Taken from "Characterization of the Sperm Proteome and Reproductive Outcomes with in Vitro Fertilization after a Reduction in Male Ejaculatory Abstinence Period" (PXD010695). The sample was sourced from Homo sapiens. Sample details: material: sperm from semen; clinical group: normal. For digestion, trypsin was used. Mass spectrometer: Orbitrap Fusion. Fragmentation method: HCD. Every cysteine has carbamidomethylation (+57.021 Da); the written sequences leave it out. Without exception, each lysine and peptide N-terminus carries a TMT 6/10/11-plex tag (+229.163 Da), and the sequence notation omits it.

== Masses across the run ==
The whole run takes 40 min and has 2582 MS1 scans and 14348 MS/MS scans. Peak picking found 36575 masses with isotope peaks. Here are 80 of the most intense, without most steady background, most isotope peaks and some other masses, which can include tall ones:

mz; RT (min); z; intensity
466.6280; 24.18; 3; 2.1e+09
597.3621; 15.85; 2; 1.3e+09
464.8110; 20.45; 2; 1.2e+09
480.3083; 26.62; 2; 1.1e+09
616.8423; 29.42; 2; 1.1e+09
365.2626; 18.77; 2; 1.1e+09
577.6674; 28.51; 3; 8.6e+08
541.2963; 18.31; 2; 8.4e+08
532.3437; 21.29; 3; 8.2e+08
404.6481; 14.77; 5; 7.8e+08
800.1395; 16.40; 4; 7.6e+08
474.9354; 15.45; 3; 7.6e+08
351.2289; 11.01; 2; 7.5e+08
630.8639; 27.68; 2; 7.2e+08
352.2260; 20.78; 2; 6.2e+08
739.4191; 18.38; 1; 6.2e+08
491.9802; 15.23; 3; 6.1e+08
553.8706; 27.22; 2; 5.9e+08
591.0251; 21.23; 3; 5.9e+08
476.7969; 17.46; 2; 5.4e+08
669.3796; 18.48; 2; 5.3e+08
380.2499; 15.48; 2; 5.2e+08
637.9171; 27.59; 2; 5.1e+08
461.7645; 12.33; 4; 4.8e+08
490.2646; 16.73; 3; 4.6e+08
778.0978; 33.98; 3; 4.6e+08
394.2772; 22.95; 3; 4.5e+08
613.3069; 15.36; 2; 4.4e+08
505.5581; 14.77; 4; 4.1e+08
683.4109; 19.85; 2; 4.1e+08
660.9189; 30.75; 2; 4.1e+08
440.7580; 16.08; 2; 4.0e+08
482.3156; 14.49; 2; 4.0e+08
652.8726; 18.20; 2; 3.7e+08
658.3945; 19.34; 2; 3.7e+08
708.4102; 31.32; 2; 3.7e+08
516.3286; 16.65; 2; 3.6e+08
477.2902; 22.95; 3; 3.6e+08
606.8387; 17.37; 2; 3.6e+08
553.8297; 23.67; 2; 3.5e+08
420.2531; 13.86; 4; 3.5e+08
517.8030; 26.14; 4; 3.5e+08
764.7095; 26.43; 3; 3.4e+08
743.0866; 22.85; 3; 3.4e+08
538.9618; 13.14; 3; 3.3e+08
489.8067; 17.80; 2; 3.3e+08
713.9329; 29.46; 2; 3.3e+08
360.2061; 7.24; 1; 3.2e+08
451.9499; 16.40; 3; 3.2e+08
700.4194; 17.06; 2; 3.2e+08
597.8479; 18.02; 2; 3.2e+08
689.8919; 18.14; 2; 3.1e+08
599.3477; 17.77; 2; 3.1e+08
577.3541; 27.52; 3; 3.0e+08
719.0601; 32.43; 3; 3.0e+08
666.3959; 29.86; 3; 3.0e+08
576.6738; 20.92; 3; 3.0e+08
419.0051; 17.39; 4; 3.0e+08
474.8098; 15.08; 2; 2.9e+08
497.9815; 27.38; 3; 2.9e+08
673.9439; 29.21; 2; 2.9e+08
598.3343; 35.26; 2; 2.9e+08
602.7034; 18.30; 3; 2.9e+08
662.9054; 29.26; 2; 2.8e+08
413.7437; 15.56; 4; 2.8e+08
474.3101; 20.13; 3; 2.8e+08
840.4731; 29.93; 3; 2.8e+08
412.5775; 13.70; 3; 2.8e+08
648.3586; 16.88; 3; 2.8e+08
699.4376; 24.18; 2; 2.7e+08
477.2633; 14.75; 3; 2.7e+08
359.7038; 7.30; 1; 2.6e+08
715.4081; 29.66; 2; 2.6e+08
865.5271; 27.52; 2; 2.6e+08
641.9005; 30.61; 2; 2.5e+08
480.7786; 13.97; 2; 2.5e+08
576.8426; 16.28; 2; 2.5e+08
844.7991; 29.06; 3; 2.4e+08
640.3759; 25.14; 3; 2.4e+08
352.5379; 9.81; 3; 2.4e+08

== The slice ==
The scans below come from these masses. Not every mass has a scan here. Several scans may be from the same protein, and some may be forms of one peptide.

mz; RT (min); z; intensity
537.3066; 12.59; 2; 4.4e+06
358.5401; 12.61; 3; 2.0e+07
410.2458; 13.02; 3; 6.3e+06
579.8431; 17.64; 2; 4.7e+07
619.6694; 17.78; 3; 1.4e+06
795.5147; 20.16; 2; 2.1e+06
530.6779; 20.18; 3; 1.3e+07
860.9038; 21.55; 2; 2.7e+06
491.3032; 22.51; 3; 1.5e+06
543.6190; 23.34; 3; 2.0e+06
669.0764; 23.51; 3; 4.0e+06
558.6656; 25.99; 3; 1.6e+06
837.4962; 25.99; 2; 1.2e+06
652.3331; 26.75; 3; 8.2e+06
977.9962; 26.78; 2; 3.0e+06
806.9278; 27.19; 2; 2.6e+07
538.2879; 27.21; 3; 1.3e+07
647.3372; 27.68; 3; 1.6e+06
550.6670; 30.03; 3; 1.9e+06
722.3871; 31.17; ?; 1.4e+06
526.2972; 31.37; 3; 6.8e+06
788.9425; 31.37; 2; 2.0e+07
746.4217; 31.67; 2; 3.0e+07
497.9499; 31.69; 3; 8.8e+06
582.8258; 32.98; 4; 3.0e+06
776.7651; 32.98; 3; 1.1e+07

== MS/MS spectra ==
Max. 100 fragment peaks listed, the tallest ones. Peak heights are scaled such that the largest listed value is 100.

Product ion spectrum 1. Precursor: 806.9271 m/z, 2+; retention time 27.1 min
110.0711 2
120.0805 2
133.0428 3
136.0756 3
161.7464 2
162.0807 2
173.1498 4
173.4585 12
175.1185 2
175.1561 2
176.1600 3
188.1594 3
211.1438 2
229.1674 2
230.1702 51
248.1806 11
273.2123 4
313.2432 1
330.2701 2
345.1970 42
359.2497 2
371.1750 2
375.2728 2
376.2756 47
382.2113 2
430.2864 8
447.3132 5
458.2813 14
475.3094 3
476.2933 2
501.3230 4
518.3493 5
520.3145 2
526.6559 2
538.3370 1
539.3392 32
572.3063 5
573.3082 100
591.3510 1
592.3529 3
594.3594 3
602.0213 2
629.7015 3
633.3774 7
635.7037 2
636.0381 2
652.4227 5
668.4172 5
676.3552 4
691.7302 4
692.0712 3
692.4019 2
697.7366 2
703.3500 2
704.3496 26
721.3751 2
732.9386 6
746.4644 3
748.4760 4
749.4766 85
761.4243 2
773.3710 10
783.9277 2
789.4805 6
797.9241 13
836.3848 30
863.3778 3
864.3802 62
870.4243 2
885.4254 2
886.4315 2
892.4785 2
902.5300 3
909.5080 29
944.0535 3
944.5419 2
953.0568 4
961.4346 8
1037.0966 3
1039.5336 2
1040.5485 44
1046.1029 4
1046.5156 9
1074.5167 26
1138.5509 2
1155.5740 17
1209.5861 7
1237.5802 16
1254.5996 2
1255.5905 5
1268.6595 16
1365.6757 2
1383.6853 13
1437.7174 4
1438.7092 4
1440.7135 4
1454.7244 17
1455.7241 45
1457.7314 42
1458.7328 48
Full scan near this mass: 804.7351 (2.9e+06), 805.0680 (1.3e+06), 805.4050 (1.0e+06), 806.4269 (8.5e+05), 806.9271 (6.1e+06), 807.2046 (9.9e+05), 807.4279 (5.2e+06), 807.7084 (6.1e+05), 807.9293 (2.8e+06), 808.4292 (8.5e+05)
Top hit: DLDMCPLYK 0.99
Protein: Inactive serine protease 54 (PRSS54, Q6PEW0)
Assigned peaks:
376.2756,y1 +K
539.3392,y2 +Y
652.4227,y3 +L
749.4766,y4 +P
909.5080,y5 +C
1040.5485,y6 +M
1155.5740,y7 +D
1268.6595,y8 +L
345.1970,b1 +D
458.2813,b2 +L
573.3082,b3 +D
704.3496,b4 +M
864.3802,b5 +C
961.4346,b6 +P
1074.5167,b7 +L
1237.5802,b8 +Y
359.2497,y1-NH3
892.4785,y5-NH3
1138.5509,y7-NH3
430.2864,a2
676.3552,a4
836.3848,a5
1046.5156,a7
1209.5861,a8
797.9241,precursor-H2O++
211.1438,internal PL
371.1750,internal CPL
133.0428,imm C(cam)
136.0756,imm Y
230.1702,tag ion

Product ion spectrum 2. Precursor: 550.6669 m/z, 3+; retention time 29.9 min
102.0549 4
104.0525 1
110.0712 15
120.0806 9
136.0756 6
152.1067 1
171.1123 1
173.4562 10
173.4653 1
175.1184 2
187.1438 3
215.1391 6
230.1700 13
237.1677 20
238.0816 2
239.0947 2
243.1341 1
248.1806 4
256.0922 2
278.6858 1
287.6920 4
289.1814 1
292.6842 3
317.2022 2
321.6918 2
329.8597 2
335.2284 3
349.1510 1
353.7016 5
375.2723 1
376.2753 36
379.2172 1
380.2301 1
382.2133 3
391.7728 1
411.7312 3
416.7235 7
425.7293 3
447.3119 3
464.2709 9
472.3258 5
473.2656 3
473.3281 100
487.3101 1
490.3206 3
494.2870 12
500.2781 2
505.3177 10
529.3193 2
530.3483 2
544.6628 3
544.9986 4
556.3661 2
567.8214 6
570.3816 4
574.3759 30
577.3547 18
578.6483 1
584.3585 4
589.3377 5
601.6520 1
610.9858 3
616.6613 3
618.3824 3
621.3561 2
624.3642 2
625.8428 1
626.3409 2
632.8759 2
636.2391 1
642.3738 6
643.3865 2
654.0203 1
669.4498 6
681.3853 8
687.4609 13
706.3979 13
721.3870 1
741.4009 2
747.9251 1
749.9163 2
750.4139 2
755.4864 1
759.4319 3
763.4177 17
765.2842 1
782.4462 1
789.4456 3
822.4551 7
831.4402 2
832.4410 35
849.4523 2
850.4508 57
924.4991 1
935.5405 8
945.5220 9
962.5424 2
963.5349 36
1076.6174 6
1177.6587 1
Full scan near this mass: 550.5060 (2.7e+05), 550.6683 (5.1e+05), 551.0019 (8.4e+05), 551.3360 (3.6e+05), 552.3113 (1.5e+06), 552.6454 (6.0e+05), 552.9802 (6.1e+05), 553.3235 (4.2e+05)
Top hit: SFIEGSLLTPK 0.99
Protein: Oxysterol-binding protein 2 (OSBP2, Q969R2)
Assigned peaks:
376.2753,y1 +K
473.3281,y2 +P
237.1677,y2++
574.3759,y3 +T
287.6920,y3++
687.4609,y4 +L
317.2022,b1 +S
464.2709,b2 +F
577.3547,b3 +I
706.3979,b4 +E
763.4177,b5 +G
850.4508,b6 +S
963.5349,b7 +L
1076.6174,b8 +L
1177.6587,b9 +T
556.3661,y3-H2O
278.6858,y3-H2O++
669.4498,y4-H2O
335.2284,y4-H2O++
391.7728,y5-H2O++
832.4410,b6-H2O
945.5220,b7-H2O
822.4551,a6
935.5405,a7
544.6628,precursor-H2O+++
187.1438,internal LT-CO
215.1391,internal LT
243.1341,internal IE
102.0549,imm E
120.0806,imm F
230.1700,tag ion
544.9986,precursor-H2O+++ iso1

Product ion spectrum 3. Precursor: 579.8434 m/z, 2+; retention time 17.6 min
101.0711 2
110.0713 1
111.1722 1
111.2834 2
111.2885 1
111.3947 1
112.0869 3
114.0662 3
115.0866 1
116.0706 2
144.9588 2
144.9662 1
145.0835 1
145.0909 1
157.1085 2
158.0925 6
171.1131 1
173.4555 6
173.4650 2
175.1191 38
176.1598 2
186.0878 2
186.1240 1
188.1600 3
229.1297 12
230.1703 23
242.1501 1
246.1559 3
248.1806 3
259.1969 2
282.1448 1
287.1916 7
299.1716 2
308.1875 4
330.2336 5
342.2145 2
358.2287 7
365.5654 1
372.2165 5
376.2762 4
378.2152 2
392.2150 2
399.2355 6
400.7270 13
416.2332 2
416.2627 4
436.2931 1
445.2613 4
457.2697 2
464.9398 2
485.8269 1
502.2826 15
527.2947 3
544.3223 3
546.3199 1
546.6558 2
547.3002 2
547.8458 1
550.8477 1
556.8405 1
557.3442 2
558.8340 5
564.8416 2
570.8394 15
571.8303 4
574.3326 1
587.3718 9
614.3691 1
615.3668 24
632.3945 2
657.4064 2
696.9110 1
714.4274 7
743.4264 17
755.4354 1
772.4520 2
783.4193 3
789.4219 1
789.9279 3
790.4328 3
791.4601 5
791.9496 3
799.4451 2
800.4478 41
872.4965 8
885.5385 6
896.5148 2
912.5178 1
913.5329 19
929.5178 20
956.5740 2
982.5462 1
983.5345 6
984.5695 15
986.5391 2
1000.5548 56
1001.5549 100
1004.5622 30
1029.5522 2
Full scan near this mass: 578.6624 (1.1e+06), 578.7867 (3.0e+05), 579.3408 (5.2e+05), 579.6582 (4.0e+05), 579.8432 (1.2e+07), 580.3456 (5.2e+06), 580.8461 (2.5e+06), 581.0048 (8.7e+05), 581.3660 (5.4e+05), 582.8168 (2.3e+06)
Top hit: GASGIQGLAR 0.99
Protein: Calcyphosin (CAPS, Q13938)
Assigned peaks:
175.1191,y1 +R
246.1559,y2 +A
416.2627,y4 +GL
544.3223,y5 +Q
657.4064,y6 +I
714.4274,y7 +G
872.4965,y9 +AS
287.1916,b1 +G
358.2287,b2 +A
445.2613,b3 +S
502.2826,b4 +G
615.3668,b5 +I
743.4264,b6 +Q
800.4478,b7 +G
913.5329,b8 +L
984.5695,b9 +A
157.1085,y1-H2O
158.0925,y1-NH3
229.1297,y2-NH3
342.2145,y3-NH3
399.2355,y4-NH3
527.2947,y5-NH3
783.4193,b7-NH3
259.1969,a1
330.2336,a2
587.3718,a5
772.4520,a7
885.5385,a8
956.5740,a9
570.8394,precursor-H2O++
171.1131,internal GI
186.0878,internal QG
242.1501,internal IQ
299.1716,internal GIQ
101.0711,imm Q
112.0869,imm R-NH3
230.1703,tag ion

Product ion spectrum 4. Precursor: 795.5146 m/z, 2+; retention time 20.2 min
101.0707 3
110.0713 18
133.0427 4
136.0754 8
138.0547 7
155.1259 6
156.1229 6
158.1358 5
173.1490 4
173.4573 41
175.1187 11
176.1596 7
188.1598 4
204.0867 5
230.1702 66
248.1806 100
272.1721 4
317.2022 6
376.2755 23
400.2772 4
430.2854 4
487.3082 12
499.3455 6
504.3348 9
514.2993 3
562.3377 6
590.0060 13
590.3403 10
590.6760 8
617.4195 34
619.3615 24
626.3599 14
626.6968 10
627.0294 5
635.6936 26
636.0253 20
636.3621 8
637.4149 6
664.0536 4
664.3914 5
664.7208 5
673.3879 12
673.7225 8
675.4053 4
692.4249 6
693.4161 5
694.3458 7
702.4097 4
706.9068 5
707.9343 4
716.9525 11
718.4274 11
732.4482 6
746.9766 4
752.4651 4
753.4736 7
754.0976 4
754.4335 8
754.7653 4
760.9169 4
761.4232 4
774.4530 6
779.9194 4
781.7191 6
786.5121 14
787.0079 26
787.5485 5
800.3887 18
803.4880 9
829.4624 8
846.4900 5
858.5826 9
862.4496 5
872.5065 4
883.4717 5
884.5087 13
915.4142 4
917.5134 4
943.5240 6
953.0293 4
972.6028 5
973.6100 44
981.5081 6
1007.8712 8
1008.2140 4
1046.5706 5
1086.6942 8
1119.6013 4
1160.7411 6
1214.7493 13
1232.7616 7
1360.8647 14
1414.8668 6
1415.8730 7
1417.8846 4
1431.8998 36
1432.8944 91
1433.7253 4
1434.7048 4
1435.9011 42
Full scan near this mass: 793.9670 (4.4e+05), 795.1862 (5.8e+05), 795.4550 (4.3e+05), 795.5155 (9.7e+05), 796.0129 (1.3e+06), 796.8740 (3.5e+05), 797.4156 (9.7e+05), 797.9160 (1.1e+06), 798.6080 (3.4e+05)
Top hit: SLKADLQK 0.99
Protein: B-cell receptor-associated protein 31 (BCAP31, P51572)
Assigned peaks:
376.2755,y1 +K
504.3348,y2 +Q
617.4195,y3 +L
732.4482,y4 +D
803.4880,y5 +A
1160.7411,y6 +K
637.4149,y7++ +L
317.2022,b1 +S
430.2854,b2 +L
787.5485,b3 +K
858.5826,b4 +A
973.6100,b5 +D
487.3082,b5++
1086.6942,b6 +L
1214.7493,b7 +Q
786.5121,precursor-H2O++
787.0079,precursor-NH3++
101.0707,imm Q
230.1702,tag ion

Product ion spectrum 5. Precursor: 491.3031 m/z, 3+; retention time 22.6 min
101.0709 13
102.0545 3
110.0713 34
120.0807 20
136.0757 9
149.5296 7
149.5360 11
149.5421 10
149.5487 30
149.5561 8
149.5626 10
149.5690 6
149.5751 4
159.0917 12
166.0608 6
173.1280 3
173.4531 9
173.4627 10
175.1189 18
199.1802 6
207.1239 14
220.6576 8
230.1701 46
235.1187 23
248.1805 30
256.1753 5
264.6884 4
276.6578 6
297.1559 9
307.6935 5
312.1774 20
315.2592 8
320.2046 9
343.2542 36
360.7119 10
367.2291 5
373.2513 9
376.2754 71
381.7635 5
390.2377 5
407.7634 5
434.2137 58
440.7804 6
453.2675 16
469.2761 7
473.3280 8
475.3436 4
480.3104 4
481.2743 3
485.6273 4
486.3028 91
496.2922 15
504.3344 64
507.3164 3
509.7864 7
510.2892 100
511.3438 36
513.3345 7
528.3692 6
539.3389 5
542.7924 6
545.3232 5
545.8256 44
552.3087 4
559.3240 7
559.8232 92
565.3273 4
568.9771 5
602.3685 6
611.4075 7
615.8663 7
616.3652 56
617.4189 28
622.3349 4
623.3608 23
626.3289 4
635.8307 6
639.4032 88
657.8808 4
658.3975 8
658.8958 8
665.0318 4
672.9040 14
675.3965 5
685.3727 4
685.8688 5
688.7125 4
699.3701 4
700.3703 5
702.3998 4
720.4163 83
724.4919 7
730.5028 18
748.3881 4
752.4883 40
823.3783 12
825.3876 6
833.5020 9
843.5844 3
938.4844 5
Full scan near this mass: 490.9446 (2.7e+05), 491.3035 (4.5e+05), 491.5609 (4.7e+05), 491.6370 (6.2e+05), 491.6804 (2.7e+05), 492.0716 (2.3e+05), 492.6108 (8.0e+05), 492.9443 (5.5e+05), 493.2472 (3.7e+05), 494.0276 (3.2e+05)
Top hit: IPAQLPHPLTR 0.99
Protein: Tectonic-2 (TCTN2, Q96GX1)
Assigned peaks:
175.1189,y1 +R
486.3028,y4 +PLT
623.3608,y5 +H
720.4163,y6 +P
360.7119,y6++
833.5020,y7 +L
565.3273,y10++ +PAQ
343.2542,b1 +I
511.3438,b3 +PA
639.4032,b4 +Q
752.4883,b5 +L
469.2761,y4-NH3
702.3998,y6-H2O
315.2592,a1
611.4075,a4
724.4919,a5
485.6273,precursor-NH3+++
297.1559,internal PAQ
101.0709,imm Q
110.0713,imm H
230.1701,tag ion

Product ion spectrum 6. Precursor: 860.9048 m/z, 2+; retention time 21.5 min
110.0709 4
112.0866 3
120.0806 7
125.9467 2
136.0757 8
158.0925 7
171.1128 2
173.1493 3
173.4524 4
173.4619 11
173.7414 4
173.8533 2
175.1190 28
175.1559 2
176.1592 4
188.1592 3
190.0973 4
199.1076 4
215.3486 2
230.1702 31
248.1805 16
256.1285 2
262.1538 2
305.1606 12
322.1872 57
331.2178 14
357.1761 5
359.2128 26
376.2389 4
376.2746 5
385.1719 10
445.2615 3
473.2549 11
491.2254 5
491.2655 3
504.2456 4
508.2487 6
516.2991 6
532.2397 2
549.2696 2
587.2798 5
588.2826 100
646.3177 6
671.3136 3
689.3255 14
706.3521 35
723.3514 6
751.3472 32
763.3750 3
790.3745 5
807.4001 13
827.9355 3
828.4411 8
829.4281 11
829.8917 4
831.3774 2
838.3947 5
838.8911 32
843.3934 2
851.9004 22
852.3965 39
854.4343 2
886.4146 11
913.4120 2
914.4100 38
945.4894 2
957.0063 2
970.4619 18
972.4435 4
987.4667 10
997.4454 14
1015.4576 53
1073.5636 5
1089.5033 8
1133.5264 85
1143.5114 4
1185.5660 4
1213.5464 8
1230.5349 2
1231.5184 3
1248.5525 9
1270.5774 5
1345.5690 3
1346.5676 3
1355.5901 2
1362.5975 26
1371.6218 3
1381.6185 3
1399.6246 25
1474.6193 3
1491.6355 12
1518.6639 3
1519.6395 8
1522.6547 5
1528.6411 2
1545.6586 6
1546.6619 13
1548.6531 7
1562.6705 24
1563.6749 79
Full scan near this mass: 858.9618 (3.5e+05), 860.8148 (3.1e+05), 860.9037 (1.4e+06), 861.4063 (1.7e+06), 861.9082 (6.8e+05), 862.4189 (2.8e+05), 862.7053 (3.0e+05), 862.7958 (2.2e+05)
Top hit: ENDYYTPTGEFR 0.99
Protein: Dolichyl-diphosphooligosaccharide--protein glycosyltransferase subunit STT3A (STT3A, P46977)
Assigned peaks:
175.1190,y1 +R
322.1872,y2 +F
508.2487,y4 +GE
706.3521,y6 +PT
807.4001,y7 +T
970.4619,y8 +Y
1133.5264,y9 +Y
1248.5525,y10 +D
1362.5975,y11 +N
359.2128,b1 +E
473.2549,b2 +N
588.2826,b3 +D
751.3472,b4 +Y
914.4100,b5 +Y
1015.4576,b6 +T
1213.5464,b8 +PT
1270.5774,b9 +G
1399.6246,b10 +E
158.0925,y1-NH3
305.1606,y2-NH3
491.2254,y4-NH3
689.3255,y6-NH3
790.3745,y7-NH3
1230.5349,y10-H2O
1231.5184,y10-NH3
1345.5690,y11-NH3
997.4454,b6-H2O
1381.6185,b10-H2O
331.2178,a1
445.2615,a2
723.3514,a4
886.4146,a5
987.4667,a6
1185.5660,a8
1371.6218,a10
851.9004,precursor-H2O++
852.3965,precursor-NH3++
171.1128,internal TP-CO
199.1076,internal TP
256.1285,internal PTG
357.1761,internal TPTG
385.1719,internal PTGE
532.2397,internal PTGEF
112.0866,imm R-NH3
120.0806,imm F
136.0757,imm Y
230.1702,tag ion
1346.5676,y11-NH3 iso1

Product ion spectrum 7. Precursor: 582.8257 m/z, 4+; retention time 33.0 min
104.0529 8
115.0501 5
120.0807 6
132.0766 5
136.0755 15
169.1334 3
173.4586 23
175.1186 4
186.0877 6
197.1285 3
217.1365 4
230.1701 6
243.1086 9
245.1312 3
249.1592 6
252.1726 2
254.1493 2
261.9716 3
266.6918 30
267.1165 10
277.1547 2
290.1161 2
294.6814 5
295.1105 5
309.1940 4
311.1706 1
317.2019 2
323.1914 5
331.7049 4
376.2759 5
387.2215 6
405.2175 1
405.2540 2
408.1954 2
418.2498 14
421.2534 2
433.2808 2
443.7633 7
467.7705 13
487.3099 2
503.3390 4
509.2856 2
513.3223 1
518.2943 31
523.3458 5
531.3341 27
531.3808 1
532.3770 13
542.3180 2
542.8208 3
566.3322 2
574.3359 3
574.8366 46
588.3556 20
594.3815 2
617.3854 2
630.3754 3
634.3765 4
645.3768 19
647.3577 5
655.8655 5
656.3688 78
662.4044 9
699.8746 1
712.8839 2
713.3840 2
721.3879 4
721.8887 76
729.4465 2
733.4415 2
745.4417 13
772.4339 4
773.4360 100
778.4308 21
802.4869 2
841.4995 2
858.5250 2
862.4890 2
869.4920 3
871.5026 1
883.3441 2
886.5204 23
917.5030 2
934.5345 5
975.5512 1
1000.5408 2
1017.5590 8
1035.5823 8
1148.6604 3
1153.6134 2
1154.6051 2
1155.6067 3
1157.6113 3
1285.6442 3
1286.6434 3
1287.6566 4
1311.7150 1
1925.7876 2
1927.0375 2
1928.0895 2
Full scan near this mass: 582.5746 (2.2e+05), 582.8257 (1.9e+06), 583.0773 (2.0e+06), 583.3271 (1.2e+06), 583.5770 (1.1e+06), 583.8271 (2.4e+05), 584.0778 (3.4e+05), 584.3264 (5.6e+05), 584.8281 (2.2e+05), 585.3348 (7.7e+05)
Top hit: STIGGQIMYLTGMVDKR 0.99
Protein: Eukaryotic peptide chain release factor GTP-binding subunit ERF3A (GSPT1, P15170)
Assigned peaks:
175.1186,y1 +R
532.3770,y2 +K
266.6918,y2++
934.5345,y6
467.7705,y6++
1035.5823,y7 +T
518.2943,y7++
1148.6604,y8 +L
574.8366,y8++
656.3688,y9++ +Y
721.8887,y10++ +M
778.4308,y11++ +I
317.2019,b1 +S
418.2498,b2 +T
531.3341,b3 +I
588.3556,b4 +G
645.3768,b5 +G
773.4360,b6 +Q
886.5204,b7 +I
1017.5590,b8 +M
630.3754,y3-NH3
729.4465,y4-NH3
917.5030,y6-NH3
509.2856,y7-H2O++
647.3577,y9-H2O++
712.8839,y10-H2O++
513.3223,b3-H2O
869.4920,b7-NH3
1000.5408,b8-NH3
503.3390,a3
617.3854,a5
745.4417,a6
858.5250,a7
115.0501,internal GG
186.0877,internal GQ
217.1365,internal IM-CO
243.1086,internal GGQ
245.1312,internal IM
249.1592,internal YL-CO
267.1165,internal MY-CO
277.1547,internal YL
290.1161,internal TGM
295.1105,internal MY
408.1954,internal IMY
104.0529,imm M
136.0755,imm Y
230.1701,tag ion
713.3840,y10-H2O++ iso1

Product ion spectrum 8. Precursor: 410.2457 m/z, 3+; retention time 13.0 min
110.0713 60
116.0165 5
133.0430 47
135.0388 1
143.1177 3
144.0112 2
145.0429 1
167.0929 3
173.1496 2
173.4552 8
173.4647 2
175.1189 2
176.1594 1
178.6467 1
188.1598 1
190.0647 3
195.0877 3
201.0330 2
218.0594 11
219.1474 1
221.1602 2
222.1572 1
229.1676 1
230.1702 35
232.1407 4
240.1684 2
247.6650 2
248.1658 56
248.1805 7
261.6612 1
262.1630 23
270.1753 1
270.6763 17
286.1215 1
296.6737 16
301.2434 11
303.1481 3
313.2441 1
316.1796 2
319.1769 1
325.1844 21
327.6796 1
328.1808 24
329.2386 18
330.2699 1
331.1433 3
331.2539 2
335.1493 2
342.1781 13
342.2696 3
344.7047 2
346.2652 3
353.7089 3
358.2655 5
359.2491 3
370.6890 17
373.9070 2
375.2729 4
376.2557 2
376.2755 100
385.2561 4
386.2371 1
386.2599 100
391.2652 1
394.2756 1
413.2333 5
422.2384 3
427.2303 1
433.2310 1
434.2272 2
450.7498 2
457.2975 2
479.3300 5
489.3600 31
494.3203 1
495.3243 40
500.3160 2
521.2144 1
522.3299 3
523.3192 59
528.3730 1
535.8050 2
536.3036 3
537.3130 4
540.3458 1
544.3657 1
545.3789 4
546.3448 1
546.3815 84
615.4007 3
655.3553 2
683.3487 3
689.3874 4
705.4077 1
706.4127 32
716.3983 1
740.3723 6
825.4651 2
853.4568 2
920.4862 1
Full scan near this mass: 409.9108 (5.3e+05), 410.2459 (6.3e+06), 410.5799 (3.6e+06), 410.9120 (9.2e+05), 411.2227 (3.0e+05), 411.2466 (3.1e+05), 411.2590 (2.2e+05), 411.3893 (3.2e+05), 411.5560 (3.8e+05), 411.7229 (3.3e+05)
Top hit: VGHCGIK 0.99
Protein: Disintegrin and metalloproteinase domain-containing protein 29 (ADAM29, Q9UKF5)
Assigned peaks:
376.2755,y1 +K
489.3600,y2 +I
546.3815,y3 +G
706.4127,y4 +C
353.7089,y4++
422.2384,y5++ +H
450.7498,y6++ +G
329.2386,b1 +V
386.2599,b2 +G
523.3192,b3 +H
262.1630,b3++
683.3487,b4 +C
342.1781,b4++
740.3723,b5 +G
370.6890,b5++
853.4568,b6 +I
427.2303,b6++
359.2491,y1-NH3
528.3730,y3-H2O
689.3874,y4-NH3
301.2434,a1
358.2655,a2
495.3243,a3
655.3553,a4
825.4651,a6
167.0929,internal GH-CO
190.0647,internal CG-CO
195.0877,internal GH
218.0594,internal CG
331.1433,internal CGI
110.0713,imm H
133.0430,imm C(cam)
230.1702,tag ion

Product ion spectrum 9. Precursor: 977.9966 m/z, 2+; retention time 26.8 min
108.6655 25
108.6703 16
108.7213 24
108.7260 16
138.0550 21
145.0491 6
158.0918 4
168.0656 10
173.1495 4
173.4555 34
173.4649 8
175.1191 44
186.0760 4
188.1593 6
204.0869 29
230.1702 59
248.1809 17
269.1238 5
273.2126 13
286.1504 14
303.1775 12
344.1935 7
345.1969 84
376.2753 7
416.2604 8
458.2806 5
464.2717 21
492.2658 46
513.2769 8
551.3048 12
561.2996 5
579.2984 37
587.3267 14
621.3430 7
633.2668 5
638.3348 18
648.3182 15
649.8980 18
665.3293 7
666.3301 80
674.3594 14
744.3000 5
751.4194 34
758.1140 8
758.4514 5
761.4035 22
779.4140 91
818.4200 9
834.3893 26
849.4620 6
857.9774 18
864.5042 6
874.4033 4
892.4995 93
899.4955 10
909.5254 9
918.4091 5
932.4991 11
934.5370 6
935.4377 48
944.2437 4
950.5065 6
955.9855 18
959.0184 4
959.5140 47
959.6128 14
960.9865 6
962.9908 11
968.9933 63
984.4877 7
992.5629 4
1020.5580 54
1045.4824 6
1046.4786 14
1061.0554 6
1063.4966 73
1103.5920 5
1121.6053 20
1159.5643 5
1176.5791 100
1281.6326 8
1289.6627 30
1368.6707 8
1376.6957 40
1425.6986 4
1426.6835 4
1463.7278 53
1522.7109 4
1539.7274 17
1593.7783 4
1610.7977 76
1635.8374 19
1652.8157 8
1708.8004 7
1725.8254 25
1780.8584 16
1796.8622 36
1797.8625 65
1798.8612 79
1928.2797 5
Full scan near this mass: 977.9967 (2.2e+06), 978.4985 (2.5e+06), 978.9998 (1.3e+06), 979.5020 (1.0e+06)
Top hit: DFSSIIQTCSGNIQR 0.99
Protein: Syntaxin-12 (STX12, Q86Y82)
Assigned peaks:
175.1191,y1 +R
303.1775,y2 +Q
416.2604,y3 +I
587.3267,y5 +GN
674.3594,y6 +S
834.3893,y7 +C
935.4377,y8 +T
1063.4966,y9 +Q
1176.5791,y10 +I
1289.6627,y11 +I
1376.6957,y12 +S
1463.7278,y13 +S
1610.7977,y14 +F
345.1969,b1 +D
492.2658,b2 +F
579.2984,b3 +S
666.3301,b4 +S
779.4140,b5 +I
892.4995,b6 +I
1020.5580,b7 +Q
1121.6053,b8 +T
1281.6326,b9 +C
1368.6707,b10 +S
1425.6986,b11 +G
1539.7274,b12 +N
1652.8157,b13 +I
158.0918,y1-NH3
286.1504,y2-NH3
513.2769,y4-NH3
918.4091,y8-NH3
1045.4824,y9-H2O
1046.4786,y9-NH3
1593.7783,y14-NH3
648.3182,b4-H2O
761.4035,b5-H2O
1103.5920,b8-H2O
1522.7109,b12-NH3
464.2717,a2
551.3048,a3
638.3348,a4
751.4194,a5
864.5042,a6
992.5629,a7
968.9933,precursor-H2O++
230.1702,tag ion

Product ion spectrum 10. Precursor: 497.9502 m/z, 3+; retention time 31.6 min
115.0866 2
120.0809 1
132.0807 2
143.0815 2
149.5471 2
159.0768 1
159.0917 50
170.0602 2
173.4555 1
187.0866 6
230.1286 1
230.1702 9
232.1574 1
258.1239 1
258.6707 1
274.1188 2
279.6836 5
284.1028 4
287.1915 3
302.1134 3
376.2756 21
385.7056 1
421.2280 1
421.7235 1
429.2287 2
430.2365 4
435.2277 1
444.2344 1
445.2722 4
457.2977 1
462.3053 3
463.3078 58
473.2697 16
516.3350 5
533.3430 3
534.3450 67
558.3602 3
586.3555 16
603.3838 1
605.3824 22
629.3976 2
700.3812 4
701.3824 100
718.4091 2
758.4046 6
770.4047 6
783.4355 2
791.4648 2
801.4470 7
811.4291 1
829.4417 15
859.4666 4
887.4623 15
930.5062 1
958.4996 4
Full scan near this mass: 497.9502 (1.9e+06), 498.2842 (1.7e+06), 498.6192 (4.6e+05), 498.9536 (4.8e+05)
Top hit: GWIDWAASK 0.99
Protein: Protein NDRG3 (NDRG3, Q9UGV2)
Assigned peaks:
376.2756,y1 +K
463.3078,y2 +S
232.1574,y2++
534.3450,y3 +A
605.3824,y4 +A
791.4648,y5 +W
287.1915,b1 +G
473.2697,b2 +W
586.3555,b3 +I
701.3824,b4 +D
887.4623,b5 +W
958.4996,b6 +A
516.3350,y3-H2O
258.6707,y3-H2O++
445.2722,a2
558.3602,a3
859.4666,a5
930.5062,a6
115.0866,internal AA-CO
143.0815,internal AA
159.0768,internal AS
230.1286,internal WA-CO
258.1239,internal WA
274.1188,internal DW-CO
302.1134,internal DW
159.0917,imm W
230.1702,tag ion

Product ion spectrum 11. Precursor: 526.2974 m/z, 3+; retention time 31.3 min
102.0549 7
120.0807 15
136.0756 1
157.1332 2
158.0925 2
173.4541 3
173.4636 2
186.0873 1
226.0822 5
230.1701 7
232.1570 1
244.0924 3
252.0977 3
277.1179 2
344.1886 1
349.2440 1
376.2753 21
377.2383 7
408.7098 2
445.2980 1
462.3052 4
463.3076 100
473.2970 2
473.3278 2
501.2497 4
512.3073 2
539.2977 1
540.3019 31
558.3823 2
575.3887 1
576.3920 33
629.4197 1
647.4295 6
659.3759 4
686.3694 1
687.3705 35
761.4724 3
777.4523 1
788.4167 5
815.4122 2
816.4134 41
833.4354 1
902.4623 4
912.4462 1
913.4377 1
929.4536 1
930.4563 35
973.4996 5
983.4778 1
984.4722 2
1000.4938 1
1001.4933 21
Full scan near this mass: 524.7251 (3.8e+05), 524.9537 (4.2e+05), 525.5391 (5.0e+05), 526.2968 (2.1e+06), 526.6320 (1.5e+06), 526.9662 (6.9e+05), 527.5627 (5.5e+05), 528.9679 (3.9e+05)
Top hit: FYFENALSK 0.99
Protein: Calcium/calmodulin-dependent protein kinase type II subunit delta (CAMK2D, Q13557)
Assigned peaks:
376.2753,y1 +K
463.3076,y2 +S
232.1570,y2++
576.3920,y3 +L
647.4295,y4 +A
761.4724,y5 +N
377.2383,b1 +F
540.3019,b2 +Y
687.3705,b3 +F
816.4134,b4 +E
930.4563,b5 +N
1001.4933,b6 +A
445.2980,y2-H2O
558.3823,y3-H2O
629.4197,y4-H2O
912.4462,b5-H2O
913.4377,b5-NH3
983.4778,b6-H2O
984.4722,b6-NH3
349.2440,a1
512.3073,a2
659.3759,a3
788.4167,a4
902.4623,a5
973.4996,a6
158.0925,internal NA-CO
186.0873,internal NA
226.0822,internal EN-H2O
244.0924,internal EN
277.1179,internal FE
102.0549,imm E
120.0807,imm F
136.0756,imm Y
230.1701,tag ion

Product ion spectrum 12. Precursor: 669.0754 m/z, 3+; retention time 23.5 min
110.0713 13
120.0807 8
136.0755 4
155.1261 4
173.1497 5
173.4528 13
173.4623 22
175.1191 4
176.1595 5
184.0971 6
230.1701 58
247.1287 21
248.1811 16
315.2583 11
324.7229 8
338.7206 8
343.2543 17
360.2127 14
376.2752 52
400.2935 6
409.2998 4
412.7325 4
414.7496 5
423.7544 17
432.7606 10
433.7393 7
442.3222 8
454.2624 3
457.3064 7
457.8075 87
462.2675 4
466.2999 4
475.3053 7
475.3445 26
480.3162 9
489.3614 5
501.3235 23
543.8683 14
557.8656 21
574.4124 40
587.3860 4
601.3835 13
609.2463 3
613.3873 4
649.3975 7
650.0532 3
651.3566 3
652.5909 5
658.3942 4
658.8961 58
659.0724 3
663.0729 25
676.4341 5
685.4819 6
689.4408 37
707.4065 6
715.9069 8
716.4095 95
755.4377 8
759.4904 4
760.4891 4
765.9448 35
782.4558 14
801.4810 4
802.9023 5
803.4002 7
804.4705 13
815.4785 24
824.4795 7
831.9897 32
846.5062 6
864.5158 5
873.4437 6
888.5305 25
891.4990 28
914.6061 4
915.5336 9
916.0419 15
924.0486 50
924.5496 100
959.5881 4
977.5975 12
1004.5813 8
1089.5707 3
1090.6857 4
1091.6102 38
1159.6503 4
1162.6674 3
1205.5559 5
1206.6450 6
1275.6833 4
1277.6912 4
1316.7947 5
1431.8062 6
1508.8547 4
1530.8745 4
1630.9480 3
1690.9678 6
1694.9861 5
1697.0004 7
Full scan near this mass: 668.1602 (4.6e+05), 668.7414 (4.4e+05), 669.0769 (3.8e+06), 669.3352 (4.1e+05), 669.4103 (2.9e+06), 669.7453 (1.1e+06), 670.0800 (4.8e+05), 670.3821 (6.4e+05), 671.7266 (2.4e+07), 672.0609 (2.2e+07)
Top hit: IVKDSLSDDVVK 0.99
Protein: Hydroxysteroid dehydrogenase-like protein 2 (HSDL2, Q6YN16)
Assigned peaks:
376.2752,y1 +K
475.3445,y2 +V
574.4124,y3 +V
689.4408,y4 +D
804.4705,y5 +D
891.4990,y6 +S
1004.5813,y7 +L
1091.6102,y8 +S
1206.6450,y9 +D
782.4558,y10++ +K
831.9897,y11++ +V
343.2543,b1 +I
442.3222,b2 +V
400.2935,b3++ +K
914.6061,b4 +D
457.8075,b4++
501.3235,b5++ +S
557.8656,b6++ +L
601.3835,b7++ +S
1316.7947,b8 +D
658.8961,b8++
1431.8062,b9 +D
716.4095,b9++
1530.8745,b10 +V
765.9448,b10++
815.4785,b11++ +V
707.4065,b9-H2O++
315.2583,a1
663.0729,precursor-H2O+++
230.1701,tag ion

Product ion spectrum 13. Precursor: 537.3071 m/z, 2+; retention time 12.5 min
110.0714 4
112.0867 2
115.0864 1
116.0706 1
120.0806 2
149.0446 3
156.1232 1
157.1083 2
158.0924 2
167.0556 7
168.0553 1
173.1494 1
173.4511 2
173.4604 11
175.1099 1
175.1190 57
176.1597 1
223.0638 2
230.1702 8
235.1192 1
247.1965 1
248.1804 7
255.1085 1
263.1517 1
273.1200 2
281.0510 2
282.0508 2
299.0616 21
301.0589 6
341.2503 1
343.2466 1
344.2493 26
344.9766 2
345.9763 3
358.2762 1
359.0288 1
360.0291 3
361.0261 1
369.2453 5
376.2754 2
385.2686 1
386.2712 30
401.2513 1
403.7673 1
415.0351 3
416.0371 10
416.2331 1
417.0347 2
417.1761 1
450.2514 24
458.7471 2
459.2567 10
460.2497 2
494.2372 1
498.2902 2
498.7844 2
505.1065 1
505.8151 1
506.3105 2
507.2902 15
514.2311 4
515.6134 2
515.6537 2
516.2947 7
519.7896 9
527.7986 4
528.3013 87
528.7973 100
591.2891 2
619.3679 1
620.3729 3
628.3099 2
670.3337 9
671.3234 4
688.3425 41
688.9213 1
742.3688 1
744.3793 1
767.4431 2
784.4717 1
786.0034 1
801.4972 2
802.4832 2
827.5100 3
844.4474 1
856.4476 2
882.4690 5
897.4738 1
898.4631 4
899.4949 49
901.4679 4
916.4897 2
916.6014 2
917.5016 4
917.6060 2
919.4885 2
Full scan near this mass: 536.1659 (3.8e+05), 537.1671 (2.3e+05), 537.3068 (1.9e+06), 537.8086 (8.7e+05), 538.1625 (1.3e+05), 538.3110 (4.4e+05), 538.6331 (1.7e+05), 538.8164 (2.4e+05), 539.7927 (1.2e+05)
Top hit: RPPGFDR 0.95
Protein: Dolichyl-diphosphooligosaccharide--protein glycosyltransferase subunit STT3A (STT3A, P46977)
Assigned peaks:
175.1190,y1 +R
494.2372,y4 +GFD
591.2891,y5 +P
688.3425,y6 +P
386.2712,b1 +R
784.4717,b5
899.4949,b6 +D
450.2514,b6++
157.1083,y1-H2O
158.0924,y1-NH3
273.1200,y2-NH3
670.3337,y6-H2O
620.3729,b4-NH3
767.4431,b5-NH3
882.4690,b6-NH3
358.2762,a1
528.3013,precursor-H2O++
528.7973,precursor-NH3++
417.1761,internal PGFD
514.2311,internal PPGFD
112.0867,imm R-NH3
120.0806,imm F
230.1702,tag ion

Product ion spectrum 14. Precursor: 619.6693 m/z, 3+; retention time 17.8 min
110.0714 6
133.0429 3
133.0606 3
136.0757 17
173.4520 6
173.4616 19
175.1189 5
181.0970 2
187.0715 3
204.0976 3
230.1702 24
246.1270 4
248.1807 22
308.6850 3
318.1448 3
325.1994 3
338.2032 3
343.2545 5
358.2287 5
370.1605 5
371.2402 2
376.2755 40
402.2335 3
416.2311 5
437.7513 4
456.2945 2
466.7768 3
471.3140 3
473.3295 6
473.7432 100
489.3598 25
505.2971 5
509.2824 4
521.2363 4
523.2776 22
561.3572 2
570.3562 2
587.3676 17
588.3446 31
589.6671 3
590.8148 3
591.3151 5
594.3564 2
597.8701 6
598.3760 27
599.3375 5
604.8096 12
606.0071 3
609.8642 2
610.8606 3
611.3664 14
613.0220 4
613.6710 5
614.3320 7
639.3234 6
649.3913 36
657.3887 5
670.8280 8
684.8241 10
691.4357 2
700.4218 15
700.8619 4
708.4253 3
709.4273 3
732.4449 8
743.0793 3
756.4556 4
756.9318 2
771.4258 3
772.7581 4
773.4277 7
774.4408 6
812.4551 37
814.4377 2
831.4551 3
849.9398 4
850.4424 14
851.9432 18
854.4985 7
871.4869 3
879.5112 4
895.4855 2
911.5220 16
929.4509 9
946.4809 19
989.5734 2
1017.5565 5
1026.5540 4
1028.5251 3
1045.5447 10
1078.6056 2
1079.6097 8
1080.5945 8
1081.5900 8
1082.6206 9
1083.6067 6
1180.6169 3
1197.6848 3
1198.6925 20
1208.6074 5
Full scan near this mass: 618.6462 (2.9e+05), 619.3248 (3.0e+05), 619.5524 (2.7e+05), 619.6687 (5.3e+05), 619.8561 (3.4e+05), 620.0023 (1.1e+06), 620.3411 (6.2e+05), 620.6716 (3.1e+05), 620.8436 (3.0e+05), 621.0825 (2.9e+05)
Top hit: RTESQDVYCIK 0.99
Protein: Cilia- and flagella-associated protein 61 (CFAP61, Q8NHU2)
Assigned peaks:
376.2755,y1 +K
489.3598,y2 +I
649.3913,y3 +C
325.1994,y3++
812.4551,y4 +Y
911.5220,y5 +V
1026.5540,y6 +D
308.6850,b3++ +RTE
831.4551,b5 +SQ
416.2311,b5++
946.4809,b6 +D
473.7432,b6++
1045.5447,b7 +V
523.2776,b7++
1208.6074,b8 +Y
604.8096,b8++
684.8241,b9++ +C
599.3375,b3-NH3
929.4509,b6-NH3
1028.5251,b7-NH3
1017.5565,a7
1180.6169,a8
613.6710,precursor-H2O+++
133.0429,imm C(cam)
136.0757,imm Y
230.1702,tag ion

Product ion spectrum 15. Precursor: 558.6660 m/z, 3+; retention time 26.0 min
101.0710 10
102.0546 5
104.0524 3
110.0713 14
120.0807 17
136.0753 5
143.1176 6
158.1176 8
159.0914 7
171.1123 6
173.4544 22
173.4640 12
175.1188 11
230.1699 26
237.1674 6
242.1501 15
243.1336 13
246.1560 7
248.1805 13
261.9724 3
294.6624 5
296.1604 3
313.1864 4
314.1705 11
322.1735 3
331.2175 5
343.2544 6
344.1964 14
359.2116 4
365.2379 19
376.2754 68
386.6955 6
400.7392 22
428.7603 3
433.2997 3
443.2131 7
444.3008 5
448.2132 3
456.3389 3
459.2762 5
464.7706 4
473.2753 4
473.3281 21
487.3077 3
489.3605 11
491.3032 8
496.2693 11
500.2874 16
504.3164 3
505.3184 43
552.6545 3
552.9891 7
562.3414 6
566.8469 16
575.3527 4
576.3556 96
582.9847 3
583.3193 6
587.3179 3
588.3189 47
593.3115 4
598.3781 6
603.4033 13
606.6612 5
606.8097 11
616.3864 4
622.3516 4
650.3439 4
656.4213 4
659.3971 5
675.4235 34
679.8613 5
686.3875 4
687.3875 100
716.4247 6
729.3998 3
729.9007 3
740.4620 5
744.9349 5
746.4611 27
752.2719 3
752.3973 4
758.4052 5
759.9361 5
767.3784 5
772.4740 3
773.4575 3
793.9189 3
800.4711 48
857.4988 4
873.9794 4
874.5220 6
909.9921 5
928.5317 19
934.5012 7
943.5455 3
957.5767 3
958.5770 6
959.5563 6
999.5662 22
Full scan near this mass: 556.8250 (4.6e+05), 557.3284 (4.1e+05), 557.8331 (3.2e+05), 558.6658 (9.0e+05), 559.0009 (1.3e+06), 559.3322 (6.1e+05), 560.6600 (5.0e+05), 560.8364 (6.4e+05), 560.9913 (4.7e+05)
Top hit: TQEVLQAVAEK 0.99
Protein: A-kinase anchor protein 12 (AKAP12, Q02952)
Assigned peaks:
376.2754,y1 +K
505.3184,y2 +E
576.3556,y3 +A
675.4235,y4 +V
746.4611,y5 +A
874.5220,y6 +Q
331.2175,b1 +T
459.2762,b2 +Q
588.3189,b3 +E
687.3875,b4 +V
800.4711,b5 +L
928.5317,b6 +Q
999.5662,b7 +A
487.3077,y2-H2O
857.4988,y6-NH3
428.7603,y6-H2O++
659.3971,a4
772.4740,a5
552.9891,precursor-NH3+++
143.1176,internal AV-CO
171.1123,internal AV
242.1501,internal LQ
313.1864,internal LQA
101.0710,imm Q
102.0546,imm E
230.1699,tag ion

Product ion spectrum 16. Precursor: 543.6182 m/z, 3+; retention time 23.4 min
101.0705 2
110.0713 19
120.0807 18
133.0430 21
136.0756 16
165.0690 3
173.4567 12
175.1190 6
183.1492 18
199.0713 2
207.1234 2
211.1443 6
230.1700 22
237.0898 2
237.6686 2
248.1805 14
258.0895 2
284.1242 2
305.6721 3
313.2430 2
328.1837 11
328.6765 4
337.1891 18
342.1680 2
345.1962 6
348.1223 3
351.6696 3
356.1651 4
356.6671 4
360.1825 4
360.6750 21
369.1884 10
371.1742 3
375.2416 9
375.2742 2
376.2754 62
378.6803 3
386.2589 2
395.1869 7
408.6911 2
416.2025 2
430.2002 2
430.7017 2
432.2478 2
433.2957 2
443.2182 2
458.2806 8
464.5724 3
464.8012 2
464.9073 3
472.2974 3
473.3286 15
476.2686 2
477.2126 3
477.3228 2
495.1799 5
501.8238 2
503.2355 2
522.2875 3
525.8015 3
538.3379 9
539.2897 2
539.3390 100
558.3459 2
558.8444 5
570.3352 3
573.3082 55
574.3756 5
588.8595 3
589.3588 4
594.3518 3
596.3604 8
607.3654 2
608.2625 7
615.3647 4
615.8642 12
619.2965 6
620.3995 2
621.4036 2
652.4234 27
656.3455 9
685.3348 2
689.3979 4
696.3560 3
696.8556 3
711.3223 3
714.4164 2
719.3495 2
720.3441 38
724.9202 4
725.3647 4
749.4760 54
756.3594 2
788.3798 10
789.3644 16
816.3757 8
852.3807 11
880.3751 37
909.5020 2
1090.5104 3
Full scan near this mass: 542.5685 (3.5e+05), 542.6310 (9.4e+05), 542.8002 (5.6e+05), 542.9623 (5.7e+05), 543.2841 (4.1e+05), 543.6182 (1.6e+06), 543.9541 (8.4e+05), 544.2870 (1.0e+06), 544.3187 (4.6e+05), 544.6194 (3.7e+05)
Against scan 1, the neutral mass is about 15.99 Da heavier. Shared peaks include scan 1's b1, b2, b3, y1, y2, y3, y4 and y5. Moved by the same mass: scan 1's b4 to 720.3441, b5 to 880.3751, b7 to 1090.5104.
Top hit: DLDM(ox)CPLYK 0.99
Protein: Inactive serine protease 54 (PRSS54, Q6PEW0)
Assigned peaks:
376.2754,y1 +K
539.3390,y2 +Y
652.4234,y3 +L
749.4760,y4 +P
375.2416,y4++
909.5020,y5 +C
345.1962,b1 +D
458.2806,b2 +L
573.3082,b3 +D
720.3441,b4 +M(ox)
880.3751,b5 +C
1090.5104,b7 +PL
656.3455,b4-CH4SO
816.3757,b5-CH4SO
852.3807,a5
522.2875,precursor-CH4SO+++
183.1492,internal PL-CO
211.1443,internal PL
258.0895,internal CP
371.1742,internal CPL
133.0430,imm C(cam)
136.0756,imm Y
230.1700,tag ion

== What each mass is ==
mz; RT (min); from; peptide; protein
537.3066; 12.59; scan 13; RPPGFDR; STT3A
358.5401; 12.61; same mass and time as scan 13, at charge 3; RPPGFDR; STT3A
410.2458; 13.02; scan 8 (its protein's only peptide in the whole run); VGHCGIK; ADAM29 (rests on one peptide)
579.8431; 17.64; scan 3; GASGIQGLAR; CAPS
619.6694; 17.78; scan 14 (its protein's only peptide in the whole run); RTESQDVYCIK; CFAP61 (rests on one peptide)
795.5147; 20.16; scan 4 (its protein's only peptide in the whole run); SLKADLQK; BCAP31 (rests on one peptide)
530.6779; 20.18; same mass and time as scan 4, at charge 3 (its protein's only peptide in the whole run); SLKADLQK; BCAP31 (rests on one peptide)
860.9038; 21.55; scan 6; ENDYYTPTGEFR; STT3A
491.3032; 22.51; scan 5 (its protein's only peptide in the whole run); IPAQLPHPLTR; TCTN2 (rests on one peptide)
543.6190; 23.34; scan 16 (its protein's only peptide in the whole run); DLDM(ox)CPLYK; PRSS54 (rests on one peptide)
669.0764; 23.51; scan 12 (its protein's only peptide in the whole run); IVKDSLSDDVVK; HSDL2 (rests on one peptide)
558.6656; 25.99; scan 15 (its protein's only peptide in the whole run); TQEVLQAVAEK; AKAP12 (rests on one peptide)
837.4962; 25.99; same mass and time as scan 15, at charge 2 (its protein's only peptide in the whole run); TQEVLQAVAEK; AKAP12 (rests on one peptide)
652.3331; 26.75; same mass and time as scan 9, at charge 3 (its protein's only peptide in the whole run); DFSSIIQTCSGNIQR; STX12 (rests on one peptide)
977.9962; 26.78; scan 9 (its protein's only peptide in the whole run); DFSSIIQTCSGNIQR; STX12 (rests on one peptide)
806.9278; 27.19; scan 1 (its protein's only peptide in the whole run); DLDMCPLYK; PRSS54 (rests on one peptide)
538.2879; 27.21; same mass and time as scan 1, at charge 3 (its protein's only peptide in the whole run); DLDMCPLYK; PRSS54 (rests on one peptide)
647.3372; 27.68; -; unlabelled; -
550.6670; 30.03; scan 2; SFIEGSLLTPK; OSBP2
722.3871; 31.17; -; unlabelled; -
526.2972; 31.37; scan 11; FYFENALSK; CAMK2D
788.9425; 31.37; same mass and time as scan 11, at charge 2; FYFENALSK; CAMK2D
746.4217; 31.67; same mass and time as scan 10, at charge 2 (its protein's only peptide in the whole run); GWIDWAASK; NDRG3 (rests on one peptide)
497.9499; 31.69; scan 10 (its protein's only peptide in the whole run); GWIDWAASK; NDRG3 (rests on one peptide)
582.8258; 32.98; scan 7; STIGGQIMYLTGMVDKR; GSPT1
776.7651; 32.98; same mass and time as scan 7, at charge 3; STIGGQIMYLTGMVDKR; GSPT1

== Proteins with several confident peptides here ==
- Scans 6 and 13: 2 peptides of Dolichyl-diphosphooligosaccharide--protein glycosyltransferase subunit STT3A (STT3A, P46977). These scans cover residues 614-625 and 656-662 of its 705 residues.